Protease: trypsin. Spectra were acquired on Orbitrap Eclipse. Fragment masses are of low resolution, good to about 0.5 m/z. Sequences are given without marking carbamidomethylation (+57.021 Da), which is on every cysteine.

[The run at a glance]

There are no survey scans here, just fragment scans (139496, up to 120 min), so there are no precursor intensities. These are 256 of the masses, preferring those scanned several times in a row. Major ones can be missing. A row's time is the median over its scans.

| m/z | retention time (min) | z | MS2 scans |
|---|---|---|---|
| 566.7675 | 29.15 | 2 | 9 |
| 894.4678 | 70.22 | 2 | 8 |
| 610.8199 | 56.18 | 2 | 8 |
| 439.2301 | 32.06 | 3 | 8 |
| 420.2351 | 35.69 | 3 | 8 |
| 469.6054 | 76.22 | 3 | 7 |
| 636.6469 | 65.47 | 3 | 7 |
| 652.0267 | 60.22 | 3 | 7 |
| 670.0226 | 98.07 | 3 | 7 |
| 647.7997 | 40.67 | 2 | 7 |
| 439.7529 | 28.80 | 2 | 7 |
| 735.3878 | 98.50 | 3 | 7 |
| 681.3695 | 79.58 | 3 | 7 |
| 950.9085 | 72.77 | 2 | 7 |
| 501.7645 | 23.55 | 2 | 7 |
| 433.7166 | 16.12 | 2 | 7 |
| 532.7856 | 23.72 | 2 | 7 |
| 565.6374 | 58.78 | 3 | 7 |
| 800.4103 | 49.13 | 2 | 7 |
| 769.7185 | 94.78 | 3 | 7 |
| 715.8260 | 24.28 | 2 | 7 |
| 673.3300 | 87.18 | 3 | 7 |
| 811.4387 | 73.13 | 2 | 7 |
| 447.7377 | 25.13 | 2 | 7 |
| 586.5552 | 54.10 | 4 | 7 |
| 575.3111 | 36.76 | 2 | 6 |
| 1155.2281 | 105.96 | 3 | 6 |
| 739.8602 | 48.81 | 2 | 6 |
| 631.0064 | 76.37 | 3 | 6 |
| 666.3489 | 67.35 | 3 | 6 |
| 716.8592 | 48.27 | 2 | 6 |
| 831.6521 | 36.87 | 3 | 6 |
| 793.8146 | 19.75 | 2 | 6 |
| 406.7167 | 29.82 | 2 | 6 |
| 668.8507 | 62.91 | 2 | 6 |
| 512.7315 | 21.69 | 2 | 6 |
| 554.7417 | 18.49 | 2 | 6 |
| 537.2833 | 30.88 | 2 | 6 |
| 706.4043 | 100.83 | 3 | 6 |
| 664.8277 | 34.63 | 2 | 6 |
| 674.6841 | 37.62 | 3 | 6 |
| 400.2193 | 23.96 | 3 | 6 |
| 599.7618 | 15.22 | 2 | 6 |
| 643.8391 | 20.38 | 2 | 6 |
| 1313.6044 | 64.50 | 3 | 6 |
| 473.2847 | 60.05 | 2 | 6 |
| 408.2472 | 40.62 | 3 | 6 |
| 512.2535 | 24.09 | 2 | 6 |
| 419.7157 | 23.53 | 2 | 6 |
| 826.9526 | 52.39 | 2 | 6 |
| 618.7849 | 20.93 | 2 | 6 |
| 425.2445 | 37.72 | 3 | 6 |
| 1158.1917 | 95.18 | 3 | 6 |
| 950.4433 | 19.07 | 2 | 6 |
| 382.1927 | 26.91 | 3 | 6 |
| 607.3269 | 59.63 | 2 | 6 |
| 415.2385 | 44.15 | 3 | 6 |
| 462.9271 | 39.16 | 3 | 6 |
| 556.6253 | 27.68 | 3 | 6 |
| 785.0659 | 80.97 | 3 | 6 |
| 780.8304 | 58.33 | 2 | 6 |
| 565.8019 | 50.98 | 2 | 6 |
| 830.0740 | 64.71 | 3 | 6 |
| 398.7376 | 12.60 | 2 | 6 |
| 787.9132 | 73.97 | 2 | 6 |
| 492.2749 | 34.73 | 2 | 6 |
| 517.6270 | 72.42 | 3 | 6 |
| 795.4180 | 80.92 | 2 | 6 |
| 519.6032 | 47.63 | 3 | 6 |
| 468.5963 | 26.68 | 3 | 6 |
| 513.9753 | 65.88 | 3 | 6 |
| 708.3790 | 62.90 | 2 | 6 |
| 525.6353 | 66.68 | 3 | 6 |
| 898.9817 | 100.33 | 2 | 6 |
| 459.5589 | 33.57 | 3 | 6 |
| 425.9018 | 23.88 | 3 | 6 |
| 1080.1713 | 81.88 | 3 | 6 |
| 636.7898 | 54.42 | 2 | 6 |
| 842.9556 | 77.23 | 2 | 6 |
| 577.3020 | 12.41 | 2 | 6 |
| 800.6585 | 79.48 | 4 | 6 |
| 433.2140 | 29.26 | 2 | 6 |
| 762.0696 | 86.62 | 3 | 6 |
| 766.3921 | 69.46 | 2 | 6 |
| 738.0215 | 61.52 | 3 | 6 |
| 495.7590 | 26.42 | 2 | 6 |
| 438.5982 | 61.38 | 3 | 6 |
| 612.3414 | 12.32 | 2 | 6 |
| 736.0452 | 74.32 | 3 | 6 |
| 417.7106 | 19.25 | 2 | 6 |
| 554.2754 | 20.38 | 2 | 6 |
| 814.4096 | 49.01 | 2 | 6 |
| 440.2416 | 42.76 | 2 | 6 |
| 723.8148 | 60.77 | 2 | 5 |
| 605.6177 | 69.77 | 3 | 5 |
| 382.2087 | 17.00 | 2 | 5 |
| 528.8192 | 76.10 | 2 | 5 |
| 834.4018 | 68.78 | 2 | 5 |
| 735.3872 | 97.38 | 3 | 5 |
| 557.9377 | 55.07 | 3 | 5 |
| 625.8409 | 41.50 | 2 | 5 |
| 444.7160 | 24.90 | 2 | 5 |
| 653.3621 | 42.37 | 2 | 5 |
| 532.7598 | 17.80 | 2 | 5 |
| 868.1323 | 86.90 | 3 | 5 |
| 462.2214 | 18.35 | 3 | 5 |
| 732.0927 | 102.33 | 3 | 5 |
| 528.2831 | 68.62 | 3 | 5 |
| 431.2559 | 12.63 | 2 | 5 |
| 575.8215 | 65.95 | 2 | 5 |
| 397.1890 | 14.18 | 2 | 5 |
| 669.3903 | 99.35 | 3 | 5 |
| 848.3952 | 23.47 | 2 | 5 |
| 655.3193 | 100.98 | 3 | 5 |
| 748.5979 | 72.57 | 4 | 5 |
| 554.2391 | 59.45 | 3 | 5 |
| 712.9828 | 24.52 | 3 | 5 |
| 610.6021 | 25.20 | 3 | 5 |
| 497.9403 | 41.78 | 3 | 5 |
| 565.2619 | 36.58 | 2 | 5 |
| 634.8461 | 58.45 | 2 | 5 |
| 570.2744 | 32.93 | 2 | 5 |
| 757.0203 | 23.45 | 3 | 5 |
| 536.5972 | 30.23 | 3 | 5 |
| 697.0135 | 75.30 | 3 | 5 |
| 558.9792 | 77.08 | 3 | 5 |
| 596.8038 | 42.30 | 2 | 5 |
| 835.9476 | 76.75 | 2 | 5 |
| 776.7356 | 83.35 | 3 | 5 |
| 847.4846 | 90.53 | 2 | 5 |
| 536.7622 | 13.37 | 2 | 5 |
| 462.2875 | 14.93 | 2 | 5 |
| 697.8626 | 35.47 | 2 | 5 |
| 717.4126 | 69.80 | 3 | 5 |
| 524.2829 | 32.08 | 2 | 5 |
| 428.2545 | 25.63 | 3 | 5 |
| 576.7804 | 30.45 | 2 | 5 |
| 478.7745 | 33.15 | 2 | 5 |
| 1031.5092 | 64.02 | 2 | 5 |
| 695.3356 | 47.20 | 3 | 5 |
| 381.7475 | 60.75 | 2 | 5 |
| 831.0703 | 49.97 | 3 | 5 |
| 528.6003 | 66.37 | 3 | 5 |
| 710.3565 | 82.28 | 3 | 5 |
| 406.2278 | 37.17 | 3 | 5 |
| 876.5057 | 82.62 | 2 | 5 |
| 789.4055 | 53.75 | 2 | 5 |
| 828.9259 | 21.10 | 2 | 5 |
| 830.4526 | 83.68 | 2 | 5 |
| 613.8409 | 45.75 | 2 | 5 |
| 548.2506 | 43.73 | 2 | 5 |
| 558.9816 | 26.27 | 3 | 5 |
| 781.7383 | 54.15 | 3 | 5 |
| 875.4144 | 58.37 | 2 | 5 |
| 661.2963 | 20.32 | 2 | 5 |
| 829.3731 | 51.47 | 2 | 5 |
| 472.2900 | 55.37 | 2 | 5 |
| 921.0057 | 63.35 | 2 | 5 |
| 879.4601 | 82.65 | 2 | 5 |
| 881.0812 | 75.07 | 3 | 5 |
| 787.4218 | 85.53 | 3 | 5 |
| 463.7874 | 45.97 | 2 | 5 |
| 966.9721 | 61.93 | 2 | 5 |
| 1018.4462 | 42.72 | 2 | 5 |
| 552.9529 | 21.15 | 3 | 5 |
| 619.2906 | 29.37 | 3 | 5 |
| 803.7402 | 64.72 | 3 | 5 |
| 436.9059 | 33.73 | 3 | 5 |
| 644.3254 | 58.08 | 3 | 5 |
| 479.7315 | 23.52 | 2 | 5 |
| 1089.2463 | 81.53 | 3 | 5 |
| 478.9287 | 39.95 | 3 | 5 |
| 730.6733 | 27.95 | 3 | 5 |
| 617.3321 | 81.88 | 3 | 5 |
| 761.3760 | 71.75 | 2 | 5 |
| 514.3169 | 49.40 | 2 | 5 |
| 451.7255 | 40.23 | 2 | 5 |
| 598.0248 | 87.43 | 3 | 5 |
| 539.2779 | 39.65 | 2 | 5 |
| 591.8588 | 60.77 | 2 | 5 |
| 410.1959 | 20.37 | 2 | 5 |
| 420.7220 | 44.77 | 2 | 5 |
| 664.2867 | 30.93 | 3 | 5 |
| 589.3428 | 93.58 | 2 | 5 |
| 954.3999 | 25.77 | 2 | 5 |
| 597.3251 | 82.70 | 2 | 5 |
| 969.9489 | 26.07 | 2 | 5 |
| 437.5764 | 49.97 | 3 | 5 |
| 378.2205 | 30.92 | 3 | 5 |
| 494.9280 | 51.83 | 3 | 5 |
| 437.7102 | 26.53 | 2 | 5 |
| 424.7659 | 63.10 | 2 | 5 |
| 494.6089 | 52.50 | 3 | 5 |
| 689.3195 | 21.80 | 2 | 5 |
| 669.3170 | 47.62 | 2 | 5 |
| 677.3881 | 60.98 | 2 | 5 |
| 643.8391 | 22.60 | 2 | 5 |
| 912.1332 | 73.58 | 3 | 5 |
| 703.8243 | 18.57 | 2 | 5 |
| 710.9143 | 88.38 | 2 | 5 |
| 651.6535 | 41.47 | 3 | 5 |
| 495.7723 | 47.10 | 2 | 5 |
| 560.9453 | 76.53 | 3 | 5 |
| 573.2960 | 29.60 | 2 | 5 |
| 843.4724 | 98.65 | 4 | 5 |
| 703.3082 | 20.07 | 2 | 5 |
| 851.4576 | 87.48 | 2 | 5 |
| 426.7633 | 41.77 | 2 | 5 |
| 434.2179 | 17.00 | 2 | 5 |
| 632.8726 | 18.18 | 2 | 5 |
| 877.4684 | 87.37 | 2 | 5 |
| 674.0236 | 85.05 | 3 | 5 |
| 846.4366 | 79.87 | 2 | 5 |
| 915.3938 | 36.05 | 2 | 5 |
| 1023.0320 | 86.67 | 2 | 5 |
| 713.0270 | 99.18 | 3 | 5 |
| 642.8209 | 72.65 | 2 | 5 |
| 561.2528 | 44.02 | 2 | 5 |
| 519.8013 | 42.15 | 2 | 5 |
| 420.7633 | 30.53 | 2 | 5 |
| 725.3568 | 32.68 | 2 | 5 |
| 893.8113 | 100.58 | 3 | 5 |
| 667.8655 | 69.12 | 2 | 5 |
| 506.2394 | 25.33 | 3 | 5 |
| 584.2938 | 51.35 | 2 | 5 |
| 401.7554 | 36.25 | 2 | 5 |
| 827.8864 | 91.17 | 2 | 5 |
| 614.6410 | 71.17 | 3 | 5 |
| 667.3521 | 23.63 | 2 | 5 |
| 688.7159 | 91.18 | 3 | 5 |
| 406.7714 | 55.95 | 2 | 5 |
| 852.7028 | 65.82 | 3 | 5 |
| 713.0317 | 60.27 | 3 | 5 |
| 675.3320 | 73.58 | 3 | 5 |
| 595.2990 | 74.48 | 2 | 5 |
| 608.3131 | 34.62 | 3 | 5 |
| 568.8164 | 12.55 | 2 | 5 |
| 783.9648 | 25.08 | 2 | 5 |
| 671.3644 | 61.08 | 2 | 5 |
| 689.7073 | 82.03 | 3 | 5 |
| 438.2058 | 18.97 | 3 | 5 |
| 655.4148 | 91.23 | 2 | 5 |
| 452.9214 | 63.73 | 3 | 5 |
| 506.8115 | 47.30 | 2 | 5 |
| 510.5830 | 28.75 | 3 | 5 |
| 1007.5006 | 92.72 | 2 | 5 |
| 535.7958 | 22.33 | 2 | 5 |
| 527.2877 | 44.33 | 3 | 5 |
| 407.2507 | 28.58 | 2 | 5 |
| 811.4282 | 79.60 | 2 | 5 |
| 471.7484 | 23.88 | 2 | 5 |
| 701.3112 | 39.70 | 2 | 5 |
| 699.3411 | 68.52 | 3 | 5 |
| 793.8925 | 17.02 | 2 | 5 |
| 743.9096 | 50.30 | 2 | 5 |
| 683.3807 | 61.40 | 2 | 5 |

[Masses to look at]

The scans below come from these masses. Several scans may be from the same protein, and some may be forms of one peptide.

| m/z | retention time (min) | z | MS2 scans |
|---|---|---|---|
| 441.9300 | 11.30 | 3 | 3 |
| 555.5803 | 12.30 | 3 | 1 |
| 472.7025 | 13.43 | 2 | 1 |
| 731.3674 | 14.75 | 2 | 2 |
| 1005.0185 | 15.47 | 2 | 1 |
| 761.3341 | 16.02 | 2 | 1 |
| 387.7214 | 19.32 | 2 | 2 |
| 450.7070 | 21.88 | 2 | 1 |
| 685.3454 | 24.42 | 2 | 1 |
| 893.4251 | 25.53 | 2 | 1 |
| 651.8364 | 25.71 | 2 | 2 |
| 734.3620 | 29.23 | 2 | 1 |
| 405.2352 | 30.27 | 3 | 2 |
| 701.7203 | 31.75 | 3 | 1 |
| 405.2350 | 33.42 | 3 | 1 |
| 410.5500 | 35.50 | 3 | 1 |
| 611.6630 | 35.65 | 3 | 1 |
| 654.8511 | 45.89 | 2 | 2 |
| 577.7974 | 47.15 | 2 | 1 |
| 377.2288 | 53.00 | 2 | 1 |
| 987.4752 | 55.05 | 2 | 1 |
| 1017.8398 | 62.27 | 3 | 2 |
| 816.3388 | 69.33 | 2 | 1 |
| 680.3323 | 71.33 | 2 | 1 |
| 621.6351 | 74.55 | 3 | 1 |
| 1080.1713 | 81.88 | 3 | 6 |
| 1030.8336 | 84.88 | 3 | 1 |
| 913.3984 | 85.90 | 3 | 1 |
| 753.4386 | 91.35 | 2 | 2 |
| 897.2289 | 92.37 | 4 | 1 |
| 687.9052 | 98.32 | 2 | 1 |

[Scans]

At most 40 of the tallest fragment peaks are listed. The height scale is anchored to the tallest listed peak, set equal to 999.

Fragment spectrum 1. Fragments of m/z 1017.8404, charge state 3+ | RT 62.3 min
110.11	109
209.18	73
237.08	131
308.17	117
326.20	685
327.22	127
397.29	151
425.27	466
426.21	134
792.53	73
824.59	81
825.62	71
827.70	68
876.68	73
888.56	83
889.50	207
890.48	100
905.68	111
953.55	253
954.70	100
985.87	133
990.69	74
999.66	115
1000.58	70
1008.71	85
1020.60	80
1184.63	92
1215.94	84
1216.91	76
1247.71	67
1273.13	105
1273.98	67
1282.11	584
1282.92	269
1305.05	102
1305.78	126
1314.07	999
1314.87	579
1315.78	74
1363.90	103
Peak annotations: 1314.07 [y23++], 326.20 [b3], 425.27 [b4], 426.21 [b4 iso1], 308.17 [b3-H2O], 905.68 [y8], 110.11 [immonium H], 1305.05 [y23-H2O++ or y23-NH3++], 1215.94 [y21++], 888.56 [y8-NH3 or b24+++], 1020.60 [y9], 792.53 [y7], 1247.71 [y11]
Plausible peptides:
1. STHVPVGEDQVQHM(ox)ELVQDLAQGFNKK picked at isotope +1 - probable

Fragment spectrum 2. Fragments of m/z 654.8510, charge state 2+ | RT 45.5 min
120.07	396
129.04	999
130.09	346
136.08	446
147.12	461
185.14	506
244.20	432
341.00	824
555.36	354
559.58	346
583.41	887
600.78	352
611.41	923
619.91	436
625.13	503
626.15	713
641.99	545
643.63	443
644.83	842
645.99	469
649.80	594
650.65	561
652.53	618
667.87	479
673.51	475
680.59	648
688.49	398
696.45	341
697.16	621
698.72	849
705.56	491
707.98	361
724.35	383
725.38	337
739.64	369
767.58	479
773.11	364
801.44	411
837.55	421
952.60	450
Peak annotations: 611.41 [y5], 698.72 [b7]
Plausible peptides:
1. KGLALKSSM(ox)DSR - possible

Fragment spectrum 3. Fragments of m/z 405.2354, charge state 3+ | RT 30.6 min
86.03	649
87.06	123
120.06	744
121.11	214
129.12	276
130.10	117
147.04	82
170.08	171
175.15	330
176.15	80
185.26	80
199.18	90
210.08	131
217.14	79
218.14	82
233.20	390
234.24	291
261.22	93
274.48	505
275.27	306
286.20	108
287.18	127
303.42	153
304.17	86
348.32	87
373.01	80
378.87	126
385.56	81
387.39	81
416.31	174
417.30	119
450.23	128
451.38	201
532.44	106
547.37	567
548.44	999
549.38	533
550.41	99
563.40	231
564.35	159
Peak annotations: -
Plausible peptides: unassigned

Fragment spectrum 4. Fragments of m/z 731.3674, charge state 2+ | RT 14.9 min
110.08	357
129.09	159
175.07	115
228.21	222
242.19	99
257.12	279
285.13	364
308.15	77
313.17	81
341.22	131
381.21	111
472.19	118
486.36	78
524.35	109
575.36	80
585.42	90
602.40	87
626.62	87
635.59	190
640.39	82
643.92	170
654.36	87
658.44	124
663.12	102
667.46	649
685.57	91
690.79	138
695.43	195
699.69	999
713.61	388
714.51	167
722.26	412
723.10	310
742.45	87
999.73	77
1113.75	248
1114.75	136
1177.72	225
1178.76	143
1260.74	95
Peak annotations: 722.26 [precursor-H2O++], 285.13 [b2], 257.12 [a2], 1177.72 [y11], 129.09 [y1-H2O], 1178.76 [y11 iso1], 658.44 [b12++], 381.21 [b3-H2O], 663.12 [y12++], 685.57 [y6], 742.45 [y7], 486.36 [b4]
Plausible peptides:
1. HFNSM(ox)SGPATLRK - confident

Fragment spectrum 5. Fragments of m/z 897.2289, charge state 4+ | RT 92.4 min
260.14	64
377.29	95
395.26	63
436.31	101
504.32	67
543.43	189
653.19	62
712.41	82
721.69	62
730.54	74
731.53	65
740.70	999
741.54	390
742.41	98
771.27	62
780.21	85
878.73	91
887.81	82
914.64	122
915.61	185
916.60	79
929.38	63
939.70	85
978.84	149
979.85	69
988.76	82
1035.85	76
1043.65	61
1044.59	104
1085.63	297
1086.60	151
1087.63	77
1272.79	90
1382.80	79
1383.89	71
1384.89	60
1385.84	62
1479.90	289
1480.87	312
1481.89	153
Peak annotations: 978.84 [b18++], 878.73 [b16++], 1035.85 [b19++], 260.14 [b2], 929.38 [b17++]
Plausible peptides:
1. VCQAMLDVAANQGWLVTVLNITNLIQM(ox)VIQGR picked at isotope +1 - unlikely
2. LKELPSQLFDPNFALGPSQSTPSLISSAAPTMIK - unlikely
More than one peptide fits the precursor and some of the fragments.

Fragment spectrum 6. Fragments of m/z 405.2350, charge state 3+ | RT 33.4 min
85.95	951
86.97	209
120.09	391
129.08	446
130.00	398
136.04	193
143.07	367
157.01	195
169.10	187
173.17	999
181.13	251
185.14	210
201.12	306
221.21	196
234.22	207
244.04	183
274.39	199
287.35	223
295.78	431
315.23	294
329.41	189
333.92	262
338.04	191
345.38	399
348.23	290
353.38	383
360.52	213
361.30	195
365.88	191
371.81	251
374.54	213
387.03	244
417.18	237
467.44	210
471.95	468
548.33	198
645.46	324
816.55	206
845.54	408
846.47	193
Peak annotations: 173.17 [a2], 85.95 [immonium L/I], 471.95 [y8++], 129.08 [y1-H2O], 845.54 [y7], 645.46 [y5], 201.12 [b2], 417.18 [y3], 846.47 [y7 iso1], 244.04 [a3 or y2-NH3]
Plausible peptides:
1. SLAPSLLDRNK - confident

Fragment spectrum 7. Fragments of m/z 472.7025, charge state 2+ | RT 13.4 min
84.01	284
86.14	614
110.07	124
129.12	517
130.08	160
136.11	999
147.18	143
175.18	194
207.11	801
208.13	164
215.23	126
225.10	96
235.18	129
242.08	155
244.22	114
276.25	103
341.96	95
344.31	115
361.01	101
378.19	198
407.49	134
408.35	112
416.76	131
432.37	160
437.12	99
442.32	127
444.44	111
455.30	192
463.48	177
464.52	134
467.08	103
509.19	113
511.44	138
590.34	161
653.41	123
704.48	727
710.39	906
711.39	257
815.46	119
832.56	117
Peak annotations: 136.11 [immonium Y], 710.39 [y7], 207.11 [a2], 129.12 [y1-H2O], 711.39 [y7 iso1], 378.19 [y3], 147.18 [y1], 235.18 [b2], 653.41 [y6], 509.19 [y4]
Plausible peptides:
1. AYGGSMCAK - probable

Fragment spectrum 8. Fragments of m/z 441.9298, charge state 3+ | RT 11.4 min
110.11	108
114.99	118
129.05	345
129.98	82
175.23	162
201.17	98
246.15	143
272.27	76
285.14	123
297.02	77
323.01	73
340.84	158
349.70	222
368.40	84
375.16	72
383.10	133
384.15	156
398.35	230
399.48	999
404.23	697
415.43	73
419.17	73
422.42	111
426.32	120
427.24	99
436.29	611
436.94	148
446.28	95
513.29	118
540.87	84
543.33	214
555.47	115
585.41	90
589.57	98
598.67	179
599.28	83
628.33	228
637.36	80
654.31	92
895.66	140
Peak annotations: 399.48 [y7++], 436.29 [precursor-H2O+++], 129.05 [y1-H2O], 349.70 [y6++], 895.66 [b8], 513.29 [y9++], 589.57 [b11++], 201.17 [b2 or y2-NH3], 585.41 [y5], 297.02 [y3-H2O], 272.27 [a3]
Plausible peptides:
1. AEVVQVIRNPAK - likely
2. VDGRRPIGARAR - unlikely
More than one peptide fits the precursor and some of the fragments.

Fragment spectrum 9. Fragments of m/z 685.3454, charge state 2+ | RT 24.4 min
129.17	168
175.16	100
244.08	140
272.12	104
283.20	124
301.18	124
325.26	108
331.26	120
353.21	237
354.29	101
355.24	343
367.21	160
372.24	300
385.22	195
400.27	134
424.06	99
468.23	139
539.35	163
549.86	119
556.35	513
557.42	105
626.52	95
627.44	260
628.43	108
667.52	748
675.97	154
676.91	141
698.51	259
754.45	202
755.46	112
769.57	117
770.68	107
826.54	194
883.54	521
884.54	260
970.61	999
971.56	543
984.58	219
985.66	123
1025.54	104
Peak annotations: 984.58 [y10], 129.17 [y1-H2O], 539.35 [y6-H2O], 244.08 [y2], 468.23 [y5-H2O], 283.20 [y3-H2O], 301.18 [y3], 985.66 [y10 iso1]
Plausible peptides:
1. DAQAERAAAANGPK - probable

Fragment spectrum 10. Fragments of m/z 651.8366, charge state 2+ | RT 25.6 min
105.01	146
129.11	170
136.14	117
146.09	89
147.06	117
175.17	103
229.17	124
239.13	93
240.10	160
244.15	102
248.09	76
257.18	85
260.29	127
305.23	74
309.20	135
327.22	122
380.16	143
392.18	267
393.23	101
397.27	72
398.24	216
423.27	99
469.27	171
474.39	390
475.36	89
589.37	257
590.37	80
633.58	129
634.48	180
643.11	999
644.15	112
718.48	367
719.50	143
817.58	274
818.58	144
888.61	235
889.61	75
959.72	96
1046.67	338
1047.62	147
Peak annotations: 643.11 [precursor-H2O++], 718.48 [y6], 1046.67 [y9], 129.11 [y1-H2O], 240.10 [b2-NH3], 1047.62 [y9 iso1], 719.50 [y6 iso1], 260.29 [y2], 229.17 [a2], 147.06 [y1], 239.13 [b2-H2O], 257.18 [b2]
Plausible peptides:
1. QQQAEKDSQIK - confident

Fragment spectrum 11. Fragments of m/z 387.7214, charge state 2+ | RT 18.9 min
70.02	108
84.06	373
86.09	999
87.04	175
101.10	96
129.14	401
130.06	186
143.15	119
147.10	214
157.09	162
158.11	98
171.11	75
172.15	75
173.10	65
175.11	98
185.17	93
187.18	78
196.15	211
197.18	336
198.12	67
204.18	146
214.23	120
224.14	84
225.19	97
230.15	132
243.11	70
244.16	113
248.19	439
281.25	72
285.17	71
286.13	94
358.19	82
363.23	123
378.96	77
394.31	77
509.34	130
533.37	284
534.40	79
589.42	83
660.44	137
Peak annotations: 86.09 [immonium L/I], 129.14 [b2], 147.10 [y1], 244.16 [b3], 101.10 [a2], 378.96 [precursor-H2O++], 243.11 [y2-NH3]
Plausible peptides:
1. AGDLASLK - possible

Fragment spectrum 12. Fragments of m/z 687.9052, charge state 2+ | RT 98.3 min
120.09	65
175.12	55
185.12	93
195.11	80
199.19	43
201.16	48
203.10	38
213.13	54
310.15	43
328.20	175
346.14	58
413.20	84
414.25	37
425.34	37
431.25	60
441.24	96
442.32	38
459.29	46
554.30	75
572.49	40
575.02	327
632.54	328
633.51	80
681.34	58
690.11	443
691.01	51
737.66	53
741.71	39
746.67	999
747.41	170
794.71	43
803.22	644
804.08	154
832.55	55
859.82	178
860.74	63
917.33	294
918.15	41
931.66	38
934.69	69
Peak annotations: 328.20 [b3], 441.24 [b4], 185.12 [a2], 413.20 [a4], 195.11 [b2-H2O], 554.30 [y4], 934.69 [y8], 120.09 [immonium F], 213.13 [b2], 442.32 [b4 iso1]
Plausible peptides:
1. LVDLPLGLPFYK - possible

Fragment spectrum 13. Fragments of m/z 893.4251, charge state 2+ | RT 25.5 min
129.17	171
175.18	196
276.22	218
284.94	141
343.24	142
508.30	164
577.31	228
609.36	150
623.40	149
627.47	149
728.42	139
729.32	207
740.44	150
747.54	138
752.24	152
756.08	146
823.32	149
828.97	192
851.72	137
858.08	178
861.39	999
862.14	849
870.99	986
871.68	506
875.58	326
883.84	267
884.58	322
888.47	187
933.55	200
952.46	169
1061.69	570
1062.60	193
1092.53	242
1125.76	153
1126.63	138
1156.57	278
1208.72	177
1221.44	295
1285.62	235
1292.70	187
Peak annotations: 884.58 [precursor-H2O++], 175.18 [y1], 1292.70 [y13-H2O], 508.30 [y4], 1125.76 [y11], 627.47 [y12++], 1126.63 [y11 iso1]
Plausible peptides:
1. SEDGSGKGAAM(ox)VTAVAYR - possible

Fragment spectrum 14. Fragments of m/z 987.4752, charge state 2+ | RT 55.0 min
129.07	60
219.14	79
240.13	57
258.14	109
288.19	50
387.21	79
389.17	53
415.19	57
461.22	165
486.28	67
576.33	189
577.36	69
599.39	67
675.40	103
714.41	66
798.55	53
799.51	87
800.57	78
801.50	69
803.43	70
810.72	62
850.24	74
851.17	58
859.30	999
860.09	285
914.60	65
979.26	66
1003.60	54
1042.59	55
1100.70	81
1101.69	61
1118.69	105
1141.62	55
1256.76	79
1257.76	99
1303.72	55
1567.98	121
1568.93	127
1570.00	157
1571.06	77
Peak annotations: 859.30 [y16++], 576.33 [y5], 461.22 [y4], 258.14 [b2], 1118.69 [y10], 675.40 [y6], 1100.70 [y10-H2O], 387.21 [y3-NH3], 803.43 [y7], 577.36 [y5 iso1], 810.72 [y15++], 1101.69 [y10-H2O iso1], 129.07 [y1-H2O], 240.13 [b2-H2O], 1003.60 [y9]
Plausible peptides:
1. EQPPGYAIDTVQVN(deam)GQEK - probable

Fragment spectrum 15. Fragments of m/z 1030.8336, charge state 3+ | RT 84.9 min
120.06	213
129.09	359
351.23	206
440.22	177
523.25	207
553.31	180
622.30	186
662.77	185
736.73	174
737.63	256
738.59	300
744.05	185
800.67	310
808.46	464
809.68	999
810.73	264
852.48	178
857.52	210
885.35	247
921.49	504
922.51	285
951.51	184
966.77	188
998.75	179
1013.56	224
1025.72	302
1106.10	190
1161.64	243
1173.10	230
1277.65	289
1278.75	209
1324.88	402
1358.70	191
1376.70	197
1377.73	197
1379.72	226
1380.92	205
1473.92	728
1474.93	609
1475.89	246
Peak annotations: 809.68 [b14++], 1473.92 [y26++], 921.49 [y9], 808.46 [y8], 129.09 [y1-H2O], 800.67 [b14-H2O++], 1277.65 [y12], 922.51 [y9 iso1], 737.63 [y14++], 885.35 [b8], 1161.64 [b21-H2O++ or b10], 120.06 [immonium F], 1278.75 [y12 iso1], 523.25 [y5], 351.23 [y3], 1376.70 [y13], 1377.73 [y13 iso1], 1358.70 [y13-H2O], 622.30 [y6]
Plausible peptides:
1. GSNTCEVHFENTKIPVENILGEVGDGFK - probable

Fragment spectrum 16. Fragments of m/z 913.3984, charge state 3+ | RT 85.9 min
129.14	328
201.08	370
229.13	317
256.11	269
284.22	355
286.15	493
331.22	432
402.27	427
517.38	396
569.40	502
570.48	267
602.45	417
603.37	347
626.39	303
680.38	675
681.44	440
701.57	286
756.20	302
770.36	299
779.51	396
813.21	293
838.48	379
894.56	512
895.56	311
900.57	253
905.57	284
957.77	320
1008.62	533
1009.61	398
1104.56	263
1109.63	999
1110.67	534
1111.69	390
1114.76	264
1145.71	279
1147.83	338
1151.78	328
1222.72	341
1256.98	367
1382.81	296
Peak annotations: 1109.63 [y10], 680.38 [y6], 1110.67 [y10 iso1], 1008.62 [y9], 894.56 [y8], 569.40 [b5], 286.15 [b3], 331.22 [y3], 402.27 [y4], 1009.61 [y9 iso1], 779.51 [y7], 517.38 [y5], 1222.72 [y11], 129.14 [y1-H2O], 895.56 [y8 iso1], 626.39 [b6], 756.20 [y13++], 770.36 [b8], 1382.81 [y12], 905.57 [a9]
Plausible peptides:
1. VADPWGGSYM(ox)M(ox)ECLTNDVYDAALK - confident

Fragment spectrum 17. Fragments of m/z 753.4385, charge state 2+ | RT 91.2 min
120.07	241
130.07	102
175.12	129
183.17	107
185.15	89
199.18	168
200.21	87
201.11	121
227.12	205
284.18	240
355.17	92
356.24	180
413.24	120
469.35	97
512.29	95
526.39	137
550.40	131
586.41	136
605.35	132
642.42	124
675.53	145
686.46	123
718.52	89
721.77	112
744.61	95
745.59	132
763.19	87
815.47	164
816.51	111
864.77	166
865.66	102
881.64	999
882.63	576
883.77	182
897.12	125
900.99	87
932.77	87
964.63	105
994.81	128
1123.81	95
Peak annotations: 881.64 [y8], 882.63 [y8 iso1], 675.53 [y12++], 586.41 [y5], 175.12 [y1], 994.81 [y9], 1123.81 [y10], 512.29 [b5], 744.61 [precursor-H2O++], 355.17 [a4]
Plausible peptides:
1. VGPEELPVVGQLLR - probable

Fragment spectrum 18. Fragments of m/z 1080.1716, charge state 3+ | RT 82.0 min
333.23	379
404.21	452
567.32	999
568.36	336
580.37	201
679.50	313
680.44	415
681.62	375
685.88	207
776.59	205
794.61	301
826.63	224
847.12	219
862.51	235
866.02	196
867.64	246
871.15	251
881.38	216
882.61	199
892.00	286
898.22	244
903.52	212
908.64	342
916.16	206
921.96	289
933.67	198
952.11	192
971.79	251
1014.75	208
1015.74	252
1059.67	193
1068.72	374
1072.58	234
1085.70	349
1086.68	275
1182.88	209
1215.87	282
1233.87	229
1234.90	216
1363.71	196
Peak annotations: 1072.58 [y19++], 847.12 [b15++], 903.52 [b16++], 685.88 [b12++]
Plausible peptides:
1. QMAMM(ox)EPM(ox)IGFAHGQINFFKKGAEMFSK - unlikely
2. QMAM(ox)M(ox)EPMIGFAHGQINFFKKGAEMFSK - unlikely
3. QMAM(ox)MEPM(ox)IGFAHGQINFFKKGAEMFSK - unlikely
4. QM(ox)AMM(ox)EPMIGFAHGQINFFKKGAEMFSK - unlikely
The doubt is over which residue is modified.

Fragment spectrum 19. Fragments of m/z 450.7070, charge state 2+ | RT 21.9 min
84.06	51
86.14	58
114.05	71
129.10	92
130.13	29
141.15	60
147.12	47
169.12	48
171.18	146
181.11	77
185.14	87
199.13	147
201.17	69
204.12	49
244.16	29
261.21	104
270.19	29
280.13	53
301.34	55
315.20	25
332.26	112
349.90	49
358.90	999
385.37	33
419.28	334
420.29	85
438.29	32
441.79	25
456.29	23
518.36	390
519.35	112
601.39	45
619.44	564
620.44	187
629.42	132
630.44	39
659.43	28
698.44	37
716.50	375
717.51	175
Peak annotations: 358.90 [y6++], 716.50 [y6], 717.51 [y6 iso1], 629.42 [y5], 129.10 [y1-H2O], 185.14 [b2], 147.12 [y1], 630.44 [y5 iso1], 698.44 [y6-H2O], 315.20 [y5++], 441.79 [precursor-H2O++]
Plausible peptides:
1. SPSETHDK - probable

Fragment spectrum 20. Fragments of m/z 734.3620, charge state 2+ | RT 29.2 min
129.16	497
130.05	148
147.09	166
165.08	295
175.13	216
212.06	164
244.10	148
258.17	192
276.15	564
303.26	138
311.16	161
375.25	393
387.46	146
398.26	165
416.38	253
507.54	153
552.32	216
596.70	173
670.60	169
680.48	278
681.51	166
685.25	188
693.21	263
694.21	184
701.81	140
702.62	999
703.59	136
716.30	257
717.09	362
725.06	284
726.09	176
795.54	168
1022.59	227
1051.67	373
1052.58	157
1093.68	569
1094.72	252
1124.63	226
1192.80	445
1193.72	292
Peak annotations: 1093.68 [y9], 276.15 [b2 or y2], 129.16 [y1-H2O], 1192.80 [y10], 375.25 [b3], 1193.72 [y10 iso1], 680.48 [y5], 1094.72 [y9 iso1], 1022.59 [y8], 552.32 [y4], 258.17 [b2-H2O or y2-H2O], 795.54 [y6], 147.09 [y1], 398.26 [y6++]
Plausible peptides:
1. M(ox)QVANIDKFEEK - confident

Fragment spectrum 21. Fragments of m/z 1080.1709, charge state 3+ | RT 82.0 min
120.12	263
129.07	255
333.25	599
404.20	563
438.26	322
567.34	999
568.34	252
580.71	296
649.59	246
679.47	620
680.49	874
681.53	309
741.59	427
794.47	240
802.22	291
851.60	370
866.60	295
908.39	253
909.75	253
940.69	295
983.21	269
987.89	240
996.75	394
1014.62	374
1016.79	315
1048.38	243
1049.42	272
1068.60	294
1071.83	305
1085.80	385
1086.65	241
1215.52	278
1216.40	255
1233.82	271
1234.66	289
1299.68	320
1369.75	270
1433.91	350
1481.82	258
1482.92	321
Peak annotations: 851.60 [b7], 1433.91 [y12], 1299.68 [b11 or b23++], 866.60 [y15++], 120.12 [immonium F]
Plausible peptides:
1. QMAM(ox)M(ox)EPMIGFAHGQINFFKKGAEMFSK - unlikely
2. QMAMM(ox)EPM(ox)IGFAHGQINFFKKGAEMFSK - unlikely
3. QMAM(ox)MEPM(ox)IGFAHGQINFFKKGAEMFSK - unlikely
4. QM(ox)AMM(ox)EPMIGFAHGQINFFKKGAEMFSK - unlikely
The doubt is over which residue is modified.

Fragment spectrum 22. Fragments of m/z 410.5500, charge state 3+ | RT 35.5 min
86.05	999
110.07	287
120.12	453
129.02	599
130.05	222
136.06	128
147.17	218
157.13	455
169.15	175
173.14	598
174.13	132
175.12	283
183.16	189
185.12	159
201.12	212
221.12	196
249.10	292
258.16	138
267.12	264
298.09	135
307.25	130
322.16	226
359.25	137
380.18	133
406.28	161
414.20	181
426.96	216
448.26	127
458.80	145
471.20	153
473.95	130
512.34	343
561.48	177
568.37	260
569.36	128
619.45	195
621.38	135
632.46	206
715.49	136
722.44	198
Peak annotations: 129.02 [y1-H2O], 147.17 [y1], 201.12 [y2-NH3], 471.20 [b8++], 258.16 [b2 or y5++], 359.25 [a3], 715.49 [y7 or b6]
Plausible peptides:
1. EKEQVTEPAAK - probable

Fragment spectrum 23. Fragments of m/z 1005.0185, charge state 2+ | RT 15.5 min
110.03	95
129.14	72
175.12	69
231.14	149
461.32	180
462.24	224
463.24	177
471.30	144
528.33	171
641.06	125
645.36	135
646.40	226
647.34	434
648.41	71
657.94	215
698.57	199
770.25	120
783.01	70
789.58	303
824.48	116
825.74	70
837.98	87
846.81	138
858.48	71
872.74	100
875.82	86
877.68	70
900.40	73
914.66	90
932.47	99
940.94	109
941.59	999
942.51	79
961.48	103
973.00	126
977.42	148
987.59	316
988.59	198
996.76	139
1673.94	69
Peak annotations: 647.34 [b11-H2O++], 657.94 [y12++], 698.57 [y7], 528.33 [y5], 471.30 [y4], 770.25 [b14++], 824.48 [b7], 940.94 [y17++], 872.74 [y16++], 110.03 [immonium H], 875.82 [b16++], 129.14 [y1-H2O]
Plausible peptides:
1. KHATEQEKTEEGLGPNIK - confident

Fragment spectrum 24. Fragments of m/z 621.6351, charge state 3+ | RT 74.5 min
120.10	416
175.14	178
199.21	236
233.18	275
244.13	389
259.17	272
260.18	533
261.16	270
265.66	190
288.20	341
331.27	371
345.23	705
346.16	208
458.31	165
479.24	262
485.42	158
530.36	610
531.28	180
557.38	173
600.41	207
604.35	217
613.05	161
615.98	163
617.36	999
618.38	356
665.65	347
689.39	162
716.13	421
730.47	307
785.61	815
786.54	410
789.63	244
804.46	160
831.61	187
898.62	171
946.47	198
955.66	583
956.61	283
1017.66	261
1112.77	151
Peak annotations: 617.36 [y5], 530.36 [y4], 716.13 [b13++], 120.10 [a1], 618.38 [y5 iso1], 730.47 [y6], 233.18 [a2], 479.24 [b4], 600.41 [y5-NH3], 946.47 [y8], 265.66 [y4++], 831.61 [y7], 531.28 [y4 iso1], 175.14 [y1], 615.98 [precursor-H2O+++], 689.39 [b6], 804.46 [b7]
Plausible peptides:
1. M(ox)LAM(ox)PIDLDTLSPEER - confident

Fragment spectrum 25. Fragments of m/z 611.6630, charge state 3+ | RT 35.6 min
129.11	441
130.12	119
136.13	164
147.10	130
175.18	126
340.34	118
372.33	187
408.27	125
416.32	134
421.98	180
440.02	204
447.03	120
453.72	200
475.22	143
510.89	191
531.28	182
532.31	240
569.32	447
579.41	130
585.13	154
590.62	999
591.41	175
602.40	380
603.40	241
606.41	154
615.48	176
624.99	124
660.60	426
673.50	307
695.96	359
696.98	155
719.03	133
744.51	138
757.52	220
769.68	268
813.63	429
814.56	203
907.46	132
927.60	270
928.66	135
Peak annotations: 129.11 [a1 or y1-H2O], 813.63 [y8], 927.60 [y9], 532.31 [b4], 814.56 [y8 iso1], 453.72 [b7++ or b11+++], 510.89 [b8++ or y14+++], 475.22 [y5], 928.66 [y9 iso1], 147.10 [y1], 340.34 [b5++]
Plausible peptides:
1. RM(ox)LDM(ox)KVNPIQGLASK - probable

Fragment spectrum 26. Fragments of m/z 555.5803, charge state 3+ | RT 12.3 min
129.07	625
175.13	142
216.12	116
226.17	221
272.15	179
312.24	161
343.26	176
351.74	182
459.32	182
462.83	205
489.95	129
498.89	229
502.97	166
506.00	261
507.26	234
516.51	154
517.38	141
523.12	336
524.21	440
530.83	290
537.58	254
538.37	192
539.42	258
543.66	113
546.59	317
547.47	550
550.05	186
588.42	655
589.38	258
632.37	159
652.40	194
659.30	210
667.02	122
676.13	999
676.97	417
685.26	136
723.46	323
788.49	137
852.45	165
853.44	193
Peak annotations: 588.42 [b6], 129.07 [y1-H2O], 523.12 [y4], 723.46 [y6], 539.42 [y9++], 589.38 [b6 iso1], 507.26 [b10++], 462.83 [b9-H2O++], 652.40 [y5], 550.05 [precursor-H2O+++], 343.26 [b7++], 852.45 [y7], 685.26 [b7], 667.02 [y12++]
Plausible peptides:
1. M(ox)GKPSAPQEAEDNM(ox)K - confident

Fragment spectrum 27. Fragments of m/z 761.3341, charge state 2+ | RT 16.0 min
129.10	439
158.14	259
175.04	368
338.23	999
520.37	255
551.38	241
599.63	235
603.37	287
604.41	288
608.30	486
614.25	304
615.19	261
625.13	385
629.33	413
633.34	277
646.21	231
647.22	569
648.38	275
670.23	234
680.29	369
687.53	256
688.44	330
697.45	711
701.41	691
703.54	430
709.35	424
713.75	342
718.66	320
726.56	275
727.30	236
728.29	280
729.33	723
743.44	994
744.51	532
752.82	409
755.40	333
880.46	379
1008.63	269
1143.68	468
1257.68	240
Peak annotations: 729.33 [b7], 880.46 [y7], 680.29 [y5], 175.04 [y1], 604.41 [y10++], 1008.63 [y8], 158.14 [a2 or y1-NH3], 520.37 [y4]
Plausible peptides:
1. NAEAQQSLCESER - confident

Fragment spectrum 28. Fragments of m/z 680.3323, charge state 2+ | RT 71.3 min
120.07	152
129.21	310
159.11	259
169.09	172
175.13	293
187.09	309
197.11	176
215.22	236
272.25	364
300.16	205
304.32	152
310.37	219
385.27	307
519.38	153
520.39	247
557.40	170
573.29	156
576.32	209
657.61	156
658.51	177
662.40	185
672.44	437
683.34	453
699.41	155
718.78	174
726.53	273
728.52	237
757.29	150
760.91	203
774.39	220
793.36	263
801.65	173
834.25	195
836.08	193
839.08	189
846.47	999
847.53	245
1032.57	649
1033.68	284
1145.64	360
Peak annotations: 846.47 [y6], 1032.57 [y7], 683.34 [y5], 1145.64 [y8], 187.09 [a2], 175.13 [y1], 1033.68 [y7 iso1], 159.11 [immonium W], 520.39 [y4], 847.53 [y6 iso1], 215.22 [b2], 310.37 [b3-H2O], 197.11 [b2-H2O], 573.29 [y8++], 304.32 [y2]
Plausible peptides:
1. LTLWYYSEER - confident

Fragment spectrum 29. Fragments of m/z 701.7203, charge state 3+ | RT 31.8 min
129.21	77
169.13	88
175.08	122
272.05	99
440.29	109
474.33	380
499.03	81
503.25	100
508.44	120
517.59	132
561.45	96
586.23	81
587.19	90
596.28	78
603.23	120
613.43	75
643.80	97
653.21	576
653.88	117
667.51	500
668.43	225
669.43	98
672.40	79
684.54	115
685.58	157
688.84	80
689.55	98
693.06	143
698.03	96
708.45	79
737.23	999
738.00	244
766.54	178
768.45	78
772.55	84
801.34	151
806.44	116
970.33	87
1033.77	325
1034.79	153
Peak annotations: 653.21 [y12++], 175.08 [y1], 643.80 [b18+++], 561.45 [y10++], 613.43 [b11++]
Plausible peptides:
1. YHLTEPGLASRHLLSPVGR - probable

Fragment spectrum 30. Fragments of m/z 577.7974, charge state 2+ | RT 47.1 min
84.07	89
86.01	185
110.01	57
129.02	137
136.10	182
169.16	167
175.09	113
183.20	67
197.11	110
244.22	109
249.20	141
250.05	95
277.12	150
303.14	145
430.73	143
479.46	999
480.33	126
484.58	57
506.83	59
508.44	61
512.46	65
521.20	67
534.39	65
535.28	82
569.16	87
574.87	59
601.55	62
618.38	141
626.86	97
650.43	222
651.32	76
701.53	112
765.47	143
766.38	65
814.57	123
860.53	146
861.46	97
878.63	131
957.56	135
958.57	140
Peak annotations: 86.01 [immonium L/I], 277.12 [b2], 860.53 [y7-H2O], 303.14 [y2], 430.73 [y7-H2O++], 765.47 [y6], 249.20 [a2], 618.38 [y5], 175.09 [y1], 766.38 [y6 iso1]
Plausible peptides:
1. YLLM(ox)SIDQR - probable

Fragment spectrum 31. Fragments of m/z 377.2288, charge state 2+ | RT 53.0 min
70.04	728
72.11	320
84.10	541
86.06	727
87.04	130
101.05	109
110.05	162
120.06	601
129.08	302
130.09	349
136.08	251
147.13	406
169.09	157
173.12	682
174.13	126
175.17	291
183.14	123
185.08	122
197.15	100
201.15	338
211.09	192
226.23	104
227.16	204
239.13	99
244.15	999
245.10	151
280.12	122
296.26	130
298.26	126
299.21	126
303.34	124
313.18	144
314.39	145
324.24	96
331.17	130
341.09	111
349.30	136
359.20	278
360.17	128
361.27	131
Peak annotations: 244.15 [y2], 70.04 [immonium P], 86.06 [immonium L/I], 147.13 [y1], 129.08 [y1-H2O], 341.09 [y3]
Plausible peptides:
1. ELGLPPK - likely
2. APEVLPK - unlikely
More than one peptide fits the precursor and some of the fragments.

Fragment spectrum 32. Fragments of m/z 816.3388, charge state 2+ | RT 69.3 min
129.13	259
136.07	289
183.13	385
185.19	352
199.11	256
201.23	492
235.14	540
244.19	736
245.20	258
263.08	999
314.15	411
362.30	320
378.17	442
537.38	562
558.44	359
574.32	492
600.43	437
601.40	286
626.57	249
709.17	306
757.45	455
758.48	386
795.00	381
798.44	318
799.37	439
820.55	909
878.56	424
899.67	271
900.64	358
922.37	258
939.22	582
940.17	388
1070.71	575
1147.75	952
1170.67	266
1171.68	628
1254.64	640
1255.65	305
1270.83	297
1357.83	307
Peak annotations: 263.08 [b2], 244.19 [y2], 1254.64 [y10], 235.14 [a2], 378.17 [b3], 558.44 [y5], 1255.65 [y10 iso1], 136.07 [immonium Y], 129.13 [y1-H2O]
Plausible peptides:
1. M(ox)DDPECYFNSLPK - likely

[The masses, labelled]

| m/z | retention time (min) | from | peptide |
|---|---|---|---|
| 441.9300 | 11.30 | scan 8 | AEVVQVIRNPAK (uncertain) |
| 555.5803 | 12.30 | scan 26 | M(ox)GKPSAPQEAEDNM(ox)K |
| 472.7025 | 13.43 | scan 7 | AYGGSMCAK |
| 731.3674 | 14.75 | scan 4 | HFNSM(ox)SGPATLRK |
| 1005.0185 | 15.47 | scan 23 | KHATEQEKTEEGLGPNIK |
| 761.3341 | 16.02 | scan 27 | NAEAQQSLCESER |
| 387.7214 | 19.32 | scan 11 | AGDLASLK (only a guess) |
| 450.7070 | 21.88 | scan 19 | SPSETHDK |
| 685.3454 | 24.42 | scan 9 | DAQAERAAAANGPK |
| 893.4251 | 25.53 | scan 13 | SEDGSGKGAAM(ox)VTAVAYR (uncertain) |
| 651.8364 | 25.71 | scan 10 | QQQAEKDSQIK |
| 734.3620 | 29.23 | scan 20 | M(ox)QVANIDKFEEK |
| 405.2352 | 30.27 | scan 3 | no label |
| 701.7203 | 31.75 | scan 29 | YHLTEPGLASRHLLSPVGR |
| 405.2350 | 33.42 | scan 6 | SLAPSLLDRNK |
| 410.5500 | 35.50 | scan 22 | EKEQVTEPAAK |
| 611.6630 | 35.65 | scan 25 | RM(ox)LDM(ox)KVNPIQGLASK |
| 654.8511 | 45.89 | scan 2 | KGLALKSSM(ox)DSR (only a guess) |
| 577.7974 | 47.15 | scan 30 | YLLM(ox)SIDQR |
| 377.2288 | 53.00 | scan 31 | ELGLPPK (uncertain) |
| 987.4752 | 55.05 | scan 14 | EQPPGYAIDTVQVN(deam)GQEK |
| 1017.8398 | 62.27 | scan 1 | STHVPVGEDQVQHM(ox)ELVQDLAQGFNKK picked at isotope +1 |
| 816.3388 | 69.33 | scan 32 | M(ox)DDPECYFNSLPK (uncertain) |
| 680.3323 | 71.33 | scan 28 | LTLWYYSEER |
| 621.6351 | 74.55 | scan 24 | M(ox)LAM(ox)PIDLDTLSPEER |
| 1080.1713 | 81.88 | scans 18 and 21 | QMAM(ox)M(ox)EPMIGFAHGQINFFKKGAEMFSK (only a guess) |
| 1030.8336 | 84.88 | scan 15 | GSNTCEVHFENTKIPVENILGEVGDGFK |
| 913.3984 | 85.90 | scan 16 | VADPWGGSYM(ox)M(ox)ECLTNDVYDAALK |
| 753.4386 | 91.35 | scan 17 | VGPEELPVVGQLLR |
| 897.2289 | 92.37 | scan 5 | VCQAMLDVAANQGWLVTVLNITNLIQM(ox)VIQGR picked at isotope +1 (only a guess) |
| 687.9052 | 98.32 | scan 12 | LVDLPLGLPFYK (only a guess) |